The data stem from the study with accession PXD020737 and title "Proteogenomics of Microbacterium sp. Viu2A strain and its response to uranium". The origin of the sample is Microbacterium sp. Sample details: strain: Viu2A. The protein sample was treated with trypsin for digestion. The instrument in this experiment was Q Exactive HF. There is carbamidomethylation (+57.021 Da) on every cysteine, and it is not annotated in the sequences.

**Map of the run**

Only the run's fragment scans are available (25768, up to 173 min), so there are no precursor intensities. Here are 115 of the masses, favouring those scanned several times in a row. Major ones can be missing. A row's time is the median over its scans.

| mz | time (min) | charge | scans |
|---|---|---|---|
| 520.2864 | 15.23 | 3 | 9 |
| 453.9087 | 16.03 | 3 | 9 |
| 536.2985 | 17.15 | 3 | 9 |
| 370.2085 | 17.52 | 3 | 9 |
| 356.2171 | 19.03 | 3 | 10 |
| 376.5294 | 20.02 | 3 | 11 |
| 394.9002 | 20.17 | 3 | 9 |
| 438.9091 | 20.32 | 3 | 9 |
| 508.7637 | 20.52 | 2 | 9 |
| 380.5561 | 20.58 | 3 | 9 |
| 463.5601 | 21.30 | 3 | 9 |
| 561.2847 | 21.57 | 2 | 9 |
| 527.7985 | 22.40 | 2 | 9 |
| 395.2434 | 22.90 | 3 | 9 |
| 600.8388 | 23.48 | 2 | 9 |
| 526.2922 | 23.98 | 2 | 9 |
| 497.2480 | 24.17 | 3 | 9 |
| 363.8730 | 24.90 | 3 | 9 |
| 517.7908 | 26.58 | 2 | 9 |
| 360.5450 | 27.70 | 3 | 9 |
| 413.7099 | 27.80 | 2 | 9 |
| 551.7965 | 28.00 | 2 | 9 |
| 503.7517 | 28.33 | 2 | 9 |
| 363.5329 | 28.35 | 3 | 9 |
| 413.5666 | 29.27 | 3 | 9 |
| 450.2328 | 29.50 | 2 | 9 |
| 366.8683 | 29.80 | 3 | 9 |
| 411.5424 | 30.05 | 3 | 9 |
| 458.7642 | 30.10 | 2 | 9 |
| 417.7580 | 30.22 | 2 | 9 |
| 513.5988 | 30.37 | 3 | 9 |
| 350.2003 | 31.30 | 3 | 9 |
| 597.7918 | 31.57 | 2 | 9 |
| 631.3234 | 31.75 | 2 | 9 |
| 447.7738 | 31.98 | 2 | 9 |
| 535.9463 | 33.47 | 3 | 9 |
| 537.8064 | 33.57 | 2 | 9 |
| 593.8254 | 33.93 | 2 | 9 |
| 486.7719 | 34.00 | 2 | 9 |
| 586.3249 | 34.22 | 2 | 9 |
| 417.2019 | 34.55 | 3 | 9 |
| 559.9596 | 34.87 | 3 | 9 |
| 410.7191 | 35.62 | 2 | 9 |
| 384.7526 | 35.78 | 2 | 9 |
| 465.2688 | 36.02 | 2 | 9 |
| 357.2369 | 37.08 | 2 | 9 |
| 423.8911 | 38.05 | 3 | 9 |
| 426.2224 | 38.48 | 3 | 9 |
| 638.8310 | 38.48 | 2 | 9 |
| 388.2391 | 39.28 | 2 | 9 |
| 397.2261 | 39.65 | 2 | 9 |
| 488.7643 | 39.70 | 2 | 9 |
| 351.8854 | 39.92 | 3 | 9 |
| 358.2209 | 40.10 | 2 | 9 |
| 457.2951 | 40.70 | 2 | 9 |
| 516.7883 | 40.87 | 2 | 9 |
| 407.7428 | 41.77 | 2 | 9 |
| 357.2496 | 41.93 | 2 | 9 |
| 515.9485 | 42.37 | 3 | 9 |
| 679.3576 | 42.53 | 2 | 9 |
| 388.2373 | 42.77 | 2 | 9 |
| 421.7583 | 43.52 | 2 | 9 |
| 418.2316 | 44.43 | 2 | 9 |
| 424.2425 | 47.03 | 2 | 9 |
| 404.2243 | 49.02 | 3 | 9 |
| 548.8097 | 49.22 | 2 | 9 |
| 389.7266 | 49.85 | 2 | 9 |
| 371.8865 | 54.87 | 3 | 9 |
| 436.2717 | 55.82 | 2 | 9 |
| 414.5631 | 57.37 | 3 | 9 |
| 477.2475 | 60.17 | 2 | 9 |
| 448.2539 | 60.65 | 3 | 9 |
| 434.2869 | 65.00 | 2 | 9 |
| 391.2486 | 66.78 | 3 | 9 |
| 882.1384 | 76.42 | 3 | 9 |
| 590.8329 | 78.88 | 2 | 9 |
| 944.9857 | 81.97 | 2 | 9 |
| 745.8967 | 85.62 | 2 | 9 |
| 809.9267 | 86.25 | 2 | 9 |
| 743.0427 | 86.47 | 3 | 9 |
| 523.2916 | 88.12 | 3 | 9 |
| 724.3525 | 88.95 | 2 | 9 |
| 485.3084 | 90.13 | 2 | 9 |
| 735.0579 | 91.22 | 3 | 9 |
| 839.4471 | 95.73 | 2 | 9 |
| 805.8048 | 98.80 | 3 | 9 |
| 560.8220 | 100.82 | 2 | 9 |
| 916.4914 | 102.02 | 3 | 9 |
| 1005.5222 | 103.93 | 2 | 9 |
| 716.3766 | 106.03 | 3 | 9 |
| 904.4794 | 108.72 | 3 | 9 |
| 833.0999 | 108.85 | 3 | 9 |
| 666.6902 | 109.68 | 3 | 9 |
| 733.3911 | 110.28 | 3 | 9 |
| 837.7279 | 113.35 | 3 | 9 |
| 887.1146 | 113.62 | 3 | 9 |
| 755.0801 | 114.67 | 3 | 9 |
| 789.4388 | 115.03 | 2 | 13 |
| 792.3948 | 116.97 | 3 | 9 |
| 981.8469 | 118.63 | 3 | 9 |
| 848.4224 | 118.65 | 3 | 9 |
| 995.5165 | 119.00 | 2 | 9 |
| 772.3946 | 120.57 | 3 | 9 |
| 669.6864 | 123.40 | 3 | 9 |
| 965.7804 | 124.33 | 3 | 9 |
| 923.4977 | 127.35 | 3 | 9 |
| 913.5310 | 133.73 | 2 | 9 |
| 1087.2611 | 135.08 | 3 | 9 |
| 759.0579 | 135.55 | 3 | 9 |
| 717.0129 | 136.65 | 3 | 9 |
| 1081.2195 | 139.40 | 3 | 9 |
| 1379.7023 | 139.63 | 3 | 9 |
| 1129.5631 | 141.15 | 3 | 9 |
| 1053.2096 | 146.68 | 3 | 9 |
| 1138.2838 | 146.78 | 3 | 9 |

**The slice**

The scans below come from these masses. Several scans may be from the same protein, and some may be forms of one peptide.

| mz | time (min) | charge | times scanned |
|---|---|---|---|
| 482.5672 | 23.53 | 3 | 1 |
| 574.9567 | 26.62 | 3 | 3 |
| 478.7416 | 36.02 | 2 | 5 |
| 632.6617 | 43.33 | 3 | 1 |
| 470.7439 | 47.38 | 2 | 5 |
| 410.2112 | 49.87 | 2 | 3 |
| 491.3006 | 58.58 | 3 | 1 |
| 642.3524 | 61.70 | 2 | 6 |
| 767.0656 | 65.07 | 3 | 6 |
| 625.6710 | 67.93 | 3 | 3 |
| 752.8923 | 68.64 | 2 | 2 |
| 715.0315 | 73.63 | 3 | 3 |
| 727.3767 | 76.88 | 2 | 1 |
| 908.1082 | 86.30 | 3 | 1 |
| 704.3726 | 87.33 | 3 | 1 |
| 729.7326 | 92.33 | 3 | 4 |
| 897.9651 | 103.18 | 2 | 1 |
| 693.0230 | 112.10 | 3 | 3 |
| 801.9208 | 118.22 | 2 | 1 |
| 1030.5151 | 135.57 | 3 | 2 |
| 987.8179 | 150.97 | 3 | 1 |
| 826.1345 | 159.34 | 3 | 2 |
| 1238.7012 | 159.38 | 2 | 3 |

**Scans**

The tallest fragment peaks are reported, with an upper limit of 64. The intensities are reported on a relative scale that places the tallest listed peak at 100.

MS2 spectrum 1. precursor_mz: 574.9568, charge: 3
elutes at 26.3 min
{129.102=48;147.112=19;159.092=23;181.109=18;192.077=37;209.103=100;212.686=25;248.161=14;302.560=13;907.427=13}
Best match: AHGVSVKHESDAAWTK (strong)
Source protein: L-glutamate gamma-semialdehyde dehydrogenase (F6W70_01005, A0AAD3ZZ11, Microbacterium maritypicum)
Annotation: y(1)-H2O = 129.102; y(1) = 147.112; immonium W = 159.092; a(2) = 181.109; b(2) = 209.103; y(2) = 248.161; y(8) = 907.427

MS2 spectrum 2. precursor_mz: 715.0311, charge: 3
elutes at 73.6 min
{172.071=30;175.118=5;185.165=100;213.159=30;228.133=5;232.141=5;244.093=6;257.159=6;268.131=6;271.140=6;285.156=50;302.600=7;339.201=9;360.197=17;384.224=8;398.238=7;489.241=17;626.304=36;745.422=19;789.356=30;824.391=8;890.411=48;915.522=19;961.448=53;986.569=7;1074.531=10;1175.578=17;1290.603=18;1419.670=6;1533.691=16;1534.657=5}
Best match: LVNGILNEDTLATYHEQGR (very strong)
Source protein: Argininosuccinate synthase (argG, A0ACD4B6H0, Microbacterium maritypicum)
Annotation: internal NG = 172.071; y(1) = 175.118; a(2) = 185.165; b(2) = 213.159; internal LN = 228.133; y(2) = 232.141; internal NE = 244.093; internal VNG = 271.140; internal NGI = 285.156; y(3) = 360.197; b(4) = 384.224; internal NGIL = 398.238; y(4) = 489.241; y(5) = 626.304; y(6) = 789.356; y(7) = 890.411; y(8) = 961.448; y(9) = 1074.531; y(10) = 1175.578; y(11) = 1290.603; y(13) = 1533.691

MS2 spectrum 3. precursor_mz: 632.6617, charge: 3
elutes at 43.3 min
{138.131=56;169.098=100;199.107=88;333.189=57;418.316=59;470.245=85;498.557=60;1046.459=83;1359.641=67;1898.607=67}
Best match: TPLKPALETSDCLHASR (strong)
Source protein: Nucleotidyltransferase (NMQ05_03180, A0ACD4B7N9, Microbacterium maritypicum)
Annotation: internal PA = 169.098; b(2) = 199.107; y(3) = 333.189; y(4) = 470.245; y(9) = 1046.459; y(12) = 1359.641

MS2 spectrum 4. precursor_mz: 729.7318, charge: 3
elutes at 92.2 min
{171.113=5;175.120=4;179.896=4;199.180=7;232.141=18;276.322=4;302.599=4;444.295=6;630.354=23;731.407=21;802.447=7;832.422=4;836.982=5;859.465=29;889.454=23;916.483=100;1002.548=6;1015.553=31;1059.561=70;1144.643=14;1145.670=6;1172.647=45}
Best match: ARLEQYAGLGLVGGATGELVGR (very strong)
Source protein: Argininosuccinate synthase (argG, A0ACD4B6H0, Microbacterium maritypicum)
Annotation: internal GL = 171.113; y(1) = 175.120; y(2) = 232.141; y(4) = 444.295; y(6) = 630.354; y(7) = 731.407; y(8) = 802.447; b(7) = 832.422; y(9) = 859.465; b(8) = 889.454; y(10) = 916.483; b(9) = 1002.548; y(11) = 1015.553; b(10) = 1059.561; a(11) = 1144.643; b(11) = 1172.647

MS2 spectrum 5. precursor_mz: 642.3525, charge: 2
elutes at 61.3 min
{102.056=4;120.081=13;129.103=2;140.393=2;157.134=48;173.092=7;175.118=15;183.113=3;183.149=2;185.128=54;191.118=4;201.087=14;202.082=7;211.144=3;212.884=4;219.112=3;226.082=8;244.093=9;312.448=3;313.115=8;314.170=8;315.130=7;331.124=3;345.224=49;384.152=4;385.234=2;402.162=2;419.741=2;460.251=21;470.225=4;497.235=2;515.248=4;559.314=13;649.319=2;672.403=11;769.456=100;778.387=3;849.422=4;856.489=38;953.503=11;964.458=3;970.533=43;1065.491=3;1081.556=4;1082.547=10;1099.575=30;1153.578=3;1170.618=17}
Best match: IAENSPLVDGIR (very strong)
Source protein: L-glutamate gamma-semialdehyde dehydrogenase (F6W70_01005, A0AAD3ZZ11, Microbacterium maritypicum)
Annotation: immonium E = 102.056; a(2) = 157.134; internal AE-CO = 173.092; y(1) = 175.118; internal PL-CO = 183.149; b(2) = 185.128; internal AE = 201.087; internal NS = 202.082; internal PL = 211.144; internal EN-H2O = 226.082; internal EN = 244.093; internal ENS-H2O = 313.115; b(3) = 314.170; internal AEN = 315.130; internal ENS = 331.124; y(3) = 345.224; y(7)++ = 385.234; internal AENS = 402.162; y(8)-H2O++ = 419.741; y(4) = 460.251; b(5)-H2O = 497.235; b(5) = 515.248; y(5) = 559.314; y(6) = 672.403; y(7) = 769.456; y(8) = 856.489; y(9)-NH3 = 953.503; y(9) = 970.533; y(10)-H2O = 1081.556; y(10)-NH3 = 1082.547; y(10) = 1099.575; y(11)-NH3 = 1153.578; y(11) = 1170.618

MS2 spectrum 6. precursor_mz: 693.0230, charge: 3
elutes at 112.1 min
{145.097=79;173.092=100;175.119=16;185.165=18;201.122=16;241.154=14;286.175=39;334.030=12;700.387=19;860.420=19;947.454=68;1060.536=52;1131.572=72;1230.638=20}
Best match: TALVEEGFVALSCGAFHIR (very strong)
Source protein: Argininosuccinate synthase (argG, A0ACD4B6H0, Microbacterium maritypicum)
Annotation: a(2) = 145.097; b(2) = 173.092; y(1) = 175.119; internal LS = 201.122; b(3) = 286.175; y(6) = 700.387; y(7) = 860.420; y(8) = 947.454; y(9) = 1060.536; y(10) = 1131.572; y(11) = 1230.638

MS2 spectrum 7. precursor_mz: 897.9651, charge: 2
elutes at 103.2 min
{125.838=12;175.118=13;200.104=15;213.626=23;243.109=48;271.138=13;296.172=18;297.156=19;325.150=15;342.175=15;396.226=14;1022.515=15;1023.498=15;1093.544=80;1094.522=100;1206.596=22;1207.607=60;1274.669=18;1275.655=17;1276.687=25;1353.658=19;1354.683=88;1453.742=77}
Best match: unknown

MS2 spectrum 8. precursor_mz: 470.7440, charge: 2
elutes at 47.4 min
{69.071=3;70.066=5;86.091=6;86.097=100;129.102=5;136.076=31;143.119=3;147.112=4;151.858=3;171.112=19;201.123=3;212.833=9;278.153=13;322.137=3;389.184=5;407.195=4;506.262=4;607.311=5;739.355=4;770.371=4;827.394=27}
Best match: IGYTVEMK (very strong)
Source protein: Glycine betaine ABC transporter substrate-binding protein (F6W70_16165, A0AAD3WZC9, Microbacterium maritypicum)
Annotation: immonium L/I = 86.097; y(1)-H2O = 129.102; immonium Y = 136.076; a(2) = 143.119; y(1) = 147.112; b(2) = 171.112; internal TV = 201.123; y(2) = 278.153; internal GYT = 322.137; y(3)-H2O = 389.184; y(3) = 407.195; y(4) = 506.262; y(5) = 607.311; y(6) = 770.371; y(7) = 827.394

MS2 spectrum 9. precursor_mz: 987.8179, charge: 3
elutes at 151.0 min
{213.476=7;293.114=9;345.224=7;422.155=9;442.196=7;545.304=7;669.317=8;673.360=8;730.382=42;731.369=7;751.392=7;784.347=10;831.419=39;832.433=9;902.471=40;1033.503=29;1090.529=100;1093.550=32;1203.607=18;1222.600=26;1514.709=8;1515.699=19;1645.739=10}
Best match: GVADPTGADPLVEYEMLLGMATGQAEAVR (very strong)
Source protein: L-glutamate gamma-semialdehyde dehydrogenase (F6W70_01005, A0AAD3ZZ11, Microbacterium maritypicum)
Annotation: internal EY = 293.114; y(3) = 345.224; internal EYE = 422.155; internal PTGAD = 442.196; y(5) = 545.304; b(8) = 669.317; y(6) = 673.360; y(7) = 730.382; b(9) = 784.347; y(9) = 902.471; y(10) = 1033.503; y(11) = 1090.529; b(12) = 1093.550; y(12) = 1203.607; b(13) = 1222.600; b(15) = 1514.709; b(16) = 1645.739

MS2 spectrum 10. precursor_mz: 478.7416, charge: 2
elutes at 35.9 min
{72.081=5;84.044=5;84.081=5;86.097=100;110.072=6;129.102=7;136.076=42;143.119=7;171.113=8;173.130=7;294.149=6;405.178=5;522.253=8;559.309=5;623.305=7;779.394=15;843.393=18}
Compared with scan 8, the neutral mass is about 16.00 Da heavier. Recurring here: that scan's b(2). Shifted by that mass: that scan's y(2) to 294.149, y(4) to 522.253, y(5) to 623.305, y(7) to 843.393.
Best match: IGYTVEM(+15.99)K (very strong)
Source protein: Glycine betaine ABC transporter substrate-binding protein (F6W70_16165, A0AAD3WZC9, Microbacterium maritypicum)
Annotation: immonium V = 72.081; immonium E-H2O = 84.044; immonium K-NH3 = 84.081; immonium L/I = 86.097; y(1)-H2O = 129.102; immonium Y = 136.076; a(2) = 143.119; b(2) = 171.113; y(2) = 294.149; y(3)-H2O = 405.178; y(4) = 522.253; y(5)-CH4SO = 559.309; y(5) = 623.305; y(7)-CH4SO = 779.394; y(7) = 843.393

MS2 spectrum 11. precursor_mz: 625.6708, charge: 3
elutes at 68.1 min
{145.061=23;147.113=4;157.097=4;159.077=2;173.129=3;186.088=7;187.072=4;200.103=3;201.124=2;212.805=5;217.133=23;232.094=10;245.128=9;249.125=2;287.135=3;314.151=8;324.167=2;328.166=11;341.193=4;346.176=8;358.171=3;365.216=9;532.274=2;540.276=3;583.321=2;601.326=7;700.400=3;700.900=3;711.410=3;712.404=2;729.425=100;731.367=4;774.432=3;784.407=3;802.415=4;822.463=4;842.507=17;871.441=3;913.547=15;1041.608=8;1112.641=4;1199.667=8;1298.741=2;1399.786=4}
Best match: SGSPFTVSAQALPSRIEK (very strong)
Source protein: L-glutamate gamma-semialdehyde dehydrogenase (F6W70_01005, A0AAD3ZZ11, Microbacterium maritypicum)
Annotation: b(2) = 145.061; y(1) = 147.113; internal SA = 159.077; internal TV-CO = 173.129; internal AQ = 200.103; internal TV = 201.124; internal PF-CO = 217.133; b(3) = 232.094; internal PF = 245.128; internal FT = 249.125; internal SAQ = 287.135; internal PFT-H2O = 328.166; internal PSR = 341.193; internal PFT = 346.176; internal SAQA = 358.171; y(6)++ = 365.216; internal PFTVS = 532.274; internal PSRIE = 583.321; y(13)++ = 700.400; y(13)++ M+1 = 700.900; y(6)-H2O = 711.410; y(6)-NH3 = 712.404; y(6) = 729.425; y(15)++ = 822.463; y(7) = 842.507; y(8) = 913.547; y(9) = 1041.608; y(10) = 1112.641; y(11) = 1199.667; y(12) = 1298.741; y(13) = 1399.786

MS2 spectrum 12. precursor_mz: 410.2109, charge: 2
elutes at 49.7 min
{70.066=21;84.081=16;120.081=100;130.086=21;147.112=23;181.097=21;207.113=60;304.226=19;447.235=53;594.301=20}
Best match: QPFGGWK (very strong)
Source protein: L-glutamate gamma-semialdehyde dehydrogenase (F6W70_01005, A0AAD3ZZ11, Microbacterium maritypicum)
Annotation: immonium P = 70.066; immonium K-NH3 = 84.081; immonium F = 120.081; y(1)-NH3 = 130.086; y(1) = 147.112; y(4) = 447.235; y(5) = 594.301

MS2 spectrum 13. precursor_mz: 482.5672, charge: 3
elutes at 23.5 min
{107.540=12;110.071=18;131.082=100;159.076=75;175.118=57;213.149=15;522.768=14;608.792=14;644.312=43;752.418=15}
Best match: SAAGDEFRSNVHR (strong)
Source protein: RimK family alpha-L-glutamate ligase (NMQ05_08345, A0ACD4BB04, Microbacterium maritypicum)
Annotation: immonium H = 110.071; a(2) = 131.082; b(2) = 159.076; y(1) = 175.118; y(8)++ = 522.768; y(10)++ = 608.792; y(11)++ = 644.312

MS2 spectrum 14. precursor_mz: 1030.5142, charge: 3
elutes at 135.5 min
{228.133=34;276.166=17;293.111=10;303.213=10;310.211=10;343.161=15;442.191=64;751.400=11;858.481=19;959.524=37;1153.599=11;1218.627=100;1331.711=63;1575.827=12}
Compared with scan 9, the neutral mass is about 128.09 Da heavier. Shifted by that mass: scan 9's y(7) to 858.481 (y(8) here), y(11) to 1218.627 (y(12) here), y(12) to 1331.711 (y(13) here).
Best match: GVADPTGADPLVEYEMLLGMATGQAEAVRK (strong)
Source protein: L-glutamate gamma-semialdehyde dehydrogenase (F6W70_01005, A0AAD3ZZ11, Microbacterium maritypicum)
Annotation: b(3) = 228.133; internal EY = 293.111; y(2) = 303.213; internal PLV = 310.211; b(4) = 343.161; internal PTGAD = 442.191; y(8) = 858.481; y(9) = 959.524; y(21)++ = 1153.599; y(12) = 1218.627; y(13) = 1331.711; y(15) = 1575.827

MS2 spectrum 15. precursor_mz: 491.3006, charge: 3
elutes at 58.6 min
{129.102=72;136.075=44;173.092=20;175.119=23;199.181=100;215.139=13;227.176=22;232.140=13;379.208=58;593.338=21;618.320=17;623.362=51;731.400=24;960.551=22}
Best match: LLTALTKLEKGER (strong)
Source protein: L-glutamate gamma-semialdehyde dehydrogenase (F6W70_01005, A0AAD3ZZ11, Microbacterium maritypicum)
Annotation: internal TA = 173.092; y(1) = 175.119; a(2) = 199.181; internal LT = 215.139; b(2) = 227.176; y(5) = 618.320; y(11)++ = 623.362; y(6) = 731.400; y(8) = 960.551

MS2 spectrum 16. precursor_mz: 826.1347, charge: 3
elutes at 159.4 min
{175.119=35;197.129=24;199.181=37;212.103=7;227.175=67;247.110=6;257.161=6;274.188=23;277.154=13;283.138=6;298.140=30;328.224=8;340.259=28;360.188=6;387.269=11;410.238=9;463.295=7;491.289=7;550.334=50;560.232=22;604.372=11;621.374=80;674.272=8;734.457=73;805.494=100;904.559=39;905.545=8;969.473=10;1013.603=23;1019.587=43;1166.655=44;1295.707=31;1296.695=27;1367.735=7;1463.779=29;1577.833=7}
Best match: LLLYTPVVNPAEFDVAIAYLVR (very strong)
Source protein: L-glutamate gamma-semialdehyde dehydrogenase (F6W70_01005, A0AAD3ZZ11, Microbacterium maritypicum)
Annotation: y(1) = 175.119; internal PV = 197.129; a(2) = 199.181; internal NP = 212.103; b(2) = 227.175; y(2)-NH3 = 257.161; y(2) = 274.188; internal LY = 277.154; internal NPA = 283.138; internal PAE = 298.140; b(3) = 340.259; y(3) = 387.269; internal PVVN = 410.238; internal LLYT = 491.289; y(4) = 550.334; internal PAEFD = 560.232; b(5) = 604.372; y(5) = 621.374; y(6) = 734.457; y(7) = 805.494; y(8) = 904.559; b(9) = 1013.603; y(9) = 1019.587; y(10) = 1166.655; y(11) = 1295.707; y(13) = 1463.779; y(14) = 1577.833

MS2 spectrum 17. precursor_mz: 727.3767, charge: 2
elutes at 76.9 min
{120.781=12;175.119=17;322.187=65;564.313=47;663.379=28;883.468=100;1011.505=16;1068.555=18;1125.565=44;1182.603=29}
Best match: IGTGGGQGYVLEFR (very strong)
Source protein: 3-isopropylmalate dehydratase large subunit (leuC, A0ACD4B1P6, Microbacterium maritypicum)
Annotation: y(1) = 175.119; y(2) = 322.187; y(4) = 564.313; y(5) = 663.379; y(7) = 883.468; y(9) = 1068.555; y(10) = 1125.565

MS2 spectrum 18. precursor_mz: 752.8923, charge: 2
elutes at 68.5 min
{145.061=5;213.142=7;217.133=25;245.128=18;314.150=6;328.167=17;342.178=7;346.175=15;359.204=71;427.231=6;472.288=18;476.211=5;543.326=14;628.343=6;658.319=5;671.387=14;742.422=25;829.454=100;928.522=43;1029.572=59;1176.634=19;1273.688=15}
Against scan 11, this peptide measures about 370.22 Da lighter. Recurring here: that scan's b(2). Moved by the same mass: scan 11's y(6) to 359.204 (y(3) here), y(7) to 472.288 (y(4) here), y(8) to 543.326 (y(5) here), y(9) to 671.387 (y(6) here), y(10) to 742.422 (y(7) here).
Best match: SGSPFTVSAQALPSR (very strong)
Source protein: L-glutamate gamma-semialdehyde dehydrogenase (F6W70_01005, A0AAD3ZZ11, Microbacterium maritypicum)
Annotation: b(2) = 145.061; internal PF-CO = 217.133; internal PF = 245.128; internal PFT-H2O = 328.167; y(3)-NH3 = 342.178; internal PFT = 346.175; y(3) = 359.204; y(4) = 472.288; b(5) = 476.211; y(5) = 543.326; y(12)-H2O++ = 628.343; b(7)-H2O = 658.319; y(6) = 671.387; y(7) = 742.422; y(8) = 829.454; y(9) = 928.522; y(10) = 1029.572; y(11) = 1176.634; y(12) = 1273.688

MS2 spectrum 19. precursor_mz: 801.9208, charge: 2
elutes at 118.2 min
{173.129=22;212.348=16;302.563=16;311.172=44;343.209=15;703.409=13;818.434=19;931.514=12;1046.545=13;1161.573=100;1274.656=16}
Best match: AGLSIDDLDSLLNTR (strong)
Source protein: Acetate kinase (ackA, A0AAJ5V9T1, Microbacterium maritypicum)
Annotation: b(4)-H2O = 311.172; y(6) = 703.409; y(7) = 818.434; y(8) = 931.514; y(9) = 1046.545; y(10) = 1161.573; y(11) = 1274.656

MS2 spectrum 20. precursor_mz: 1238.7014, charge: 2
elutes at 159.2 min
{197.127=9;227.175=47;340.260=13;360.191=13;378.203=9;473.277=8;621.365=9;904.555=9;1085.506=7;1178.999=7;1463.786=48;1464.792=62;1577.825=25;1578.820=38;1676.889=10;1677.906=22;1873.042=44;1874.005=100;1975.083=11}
The same neutral mass as scan 16, in a different charge state and at about the same time. Shared peaks include scan 16's b(2), b(3), y(5), y(8), y(13) and y(14).
Best match: LLLYTPVVNPAEFDVAIAYLVR (strong)
Source protein: L-glutamate gamma-semialdehyde dehydrogenase (F6W70_01005, A0AAD3ZZ11, Microbacterium maritypicum)
Annotation: internal PV = 197.127; b(2) = 227.175; b(3) = 340.260; internal LYT-H2O = 360.191; internal LYT = 378.203; y(5) = 621.365; y(8) = 904.555; y(13) = 1463.786; y(13) M+1 = 1464.792; y(14) = 1577.825; y(14) M+1 = 1578.820; y(15) = 1676.889; y(17) = 1873.042

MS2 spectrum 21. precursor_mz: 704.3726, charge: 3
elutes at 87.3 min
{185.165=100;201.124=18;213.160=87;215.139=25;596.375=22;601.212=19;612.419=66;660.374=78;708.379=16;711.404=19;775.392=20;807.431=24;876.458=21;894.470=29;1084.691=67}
Best match: TLEHLNVSLETVDPIM(+15.99)GVK (strong)
Source protein: Argininosuccinate synthase (argG, A0ACD4B6H0, Microbacterium maritypicum)
Annotation: b(2) = 215.139; y(6)-CH4SO = 596.375; y(6) = 660.374; b(6) = 708.379; y(7)-CH4SO = 711.404; y(7) = 775.392; b(7) = 807.431; b(8)-H2O = 876.458; b(8) = 894.470

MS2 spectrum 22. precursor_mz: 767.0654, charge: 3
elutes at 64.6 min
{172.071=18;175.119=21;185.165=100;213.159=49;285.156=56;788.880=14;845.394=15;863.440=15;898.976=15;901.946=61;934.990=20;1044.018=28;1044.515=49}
Best match: LVNGILNEDTLATYHEQGRR (weak)
Source protein: Argininosuccinate synthase (argG, A0ACD4B6H0, Microbacterium maritypicum), if the peptide is right
Annotation: internal NG = 172.071; y(1) = 175.119; a(2) = 185.165; b(2) = 213.159; internal NGI = 285.156; y(14)++ = 845.394; y(15)++ = 901.946; y(18)++ = 1044.018; y(18)++ M+1 = 1044.515

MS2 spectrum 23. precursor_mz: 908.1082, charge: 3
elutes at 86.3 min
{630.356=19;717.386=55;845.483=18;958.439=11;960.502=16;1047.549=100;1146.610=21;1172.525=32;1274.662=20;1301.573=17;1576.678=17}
Best match: AAASDERAWVDEFGAVSDKSGLGVER (strong)
Source protein: L-glutamate gamma-semialdehyde dehydrogenase (F6W70_01005, A0AAD3ZZ11, Microbacterium maritypicum)
Annotation: y(6) = 630.356; y(7) = 717.386; y(8) = 845.483; b(9) = 958.439; y(9) = 960.502; y(10) = 1047.549; y(11) = 1146.610; b(11) = 1172.525; y(13) = 1274.662; b(12) = 1301.573; b(15) = 1576.678

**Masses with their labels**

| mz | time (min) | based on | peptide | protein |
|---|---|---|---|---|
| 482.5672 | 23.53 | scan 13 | SAAGDEFRSNVHR | RimK family alpha-L-glutamate ligase (A0ACD4BB04) |
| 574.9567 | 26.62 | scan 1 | AHGVSVKHESDAAWTK | L-glutamate gamma-semialdehyde dehydrogenase (A0AAD3ZZ11) |
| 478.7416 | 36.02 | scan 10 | IGYTVEM(+15.99)K | Glycine betaine ABC transporter substrate-binding protein (A0AAD3WZC9) |
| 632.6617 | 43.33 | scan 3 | TPLKPALETSDCLHASR | Nucleotidyltransferase (A0ACD4B7N9) |
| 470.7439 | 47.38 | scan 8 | IGYTVEMK | Glycine betaine ABC transporter substrate-binding protein (A0AAD3WZC9) |
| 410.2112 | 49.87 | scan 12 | QPFGGWK | L-glutamate gamma-semialdehyde dehydrogenase (A0AAD3ZZ11) |
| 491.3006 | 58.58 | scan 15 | LLTALTKLEKGER | L-glutamate gamma-semialdehyde dehydrogenase (A0AAD3ZZ11) |
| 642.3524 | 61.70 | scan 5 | IAENSPLVDGIR | L-glutamate gamma-semialdehyde dehydrogenase (A0AAD3ZZ11) |
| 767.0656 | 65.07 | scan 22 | LVNGILNEDTLATYHEQGRR (uncertain) | argG, if the peptide is right |
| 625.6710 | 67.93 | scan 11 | SGSPFTVSAQALPSRIEK | L-glutamate gamma-semialdehyde dehydrogenase (A0AAD3ZZ11) |
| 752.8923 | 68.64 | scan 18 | SGSPFTVSAQALPSR | L-glutamate gamma-semialdehyde dehydrogenase (A0AAD3ZZ11) |
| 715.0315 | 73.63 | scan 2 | LVNGILNEDTLATYHEQGR | argG |
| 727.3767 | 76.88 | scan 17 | IGTGGGQGYVLEFR | leuC |
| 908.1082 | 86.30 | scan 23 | AAASDERAWVDEFGAVSDKSGLGVER | L-glutamate gamma-semialdehyde dehydrogenase (A0AAD3ZZ11) |
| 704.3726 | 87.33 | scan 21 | TLEHLNVSLETVDPIM(+15.99)GVK | argG |
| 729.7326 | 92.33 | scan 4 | ARLEQYAGLGLVGGATGELVGR | argG |
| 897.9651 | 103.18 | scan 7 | unassigned | - |
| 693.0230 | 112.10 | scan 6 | TALVEEGFVALSCGAFHIR | argG |
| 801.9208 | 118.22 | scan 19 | AGLSIDDLDSLLNTR | ackA |
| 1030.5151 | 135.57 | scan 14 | GVADPTGADPLVEYEMLLGMATGQAEAVRK | L-glutamate gamma-semialdehyde dehydrogenase (A0AAD3ZZ11) |
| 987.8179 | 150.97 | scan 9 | GVADPTGADPLVEYEMLLGMATGQAEAVR | L-glutamate gamma-semialdehyde dehydrogenase (A0AAD3ZZ11) |
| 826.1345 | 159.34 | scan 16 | LLLYTPVVNPAEFDVAIAYLVR | L-glutamate gamma-semialdehyde dehydrogenase (A0AAD3ZZ11) |
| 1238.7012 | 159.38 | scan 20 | LLLYTPVVNPAEFDVAIAYLVR | L-glutamate gamma-semialdehyde dehydrogenase (A0AAD3ZZ11) |

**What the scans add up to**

- Scans 1, 5, 9, 11, 12, 14, 15, 16, 18, 20 and 23: 10 peptides of L-glutamate gamma-semialdehyde dehydrogenase (F6W70_01005, A0AAD3ZZ11, Microbacterium maritypicum). These scans cover residues 362-391, 396-417, 809-821, 920-926, 988-1013, 1027-1038, 1046-1063 and 1067-1082 of its 1156 residues.
- Scans 2, 4, 6 and 21: 4 peptides of Argininosuccinate synthase (argG, A0ACD4B6H0, Microbacterium maritypicum). These scans cover residues 75-93, 206-224, 307-325 and 418-439 of its 481 residues. Scan 22 may belong here too.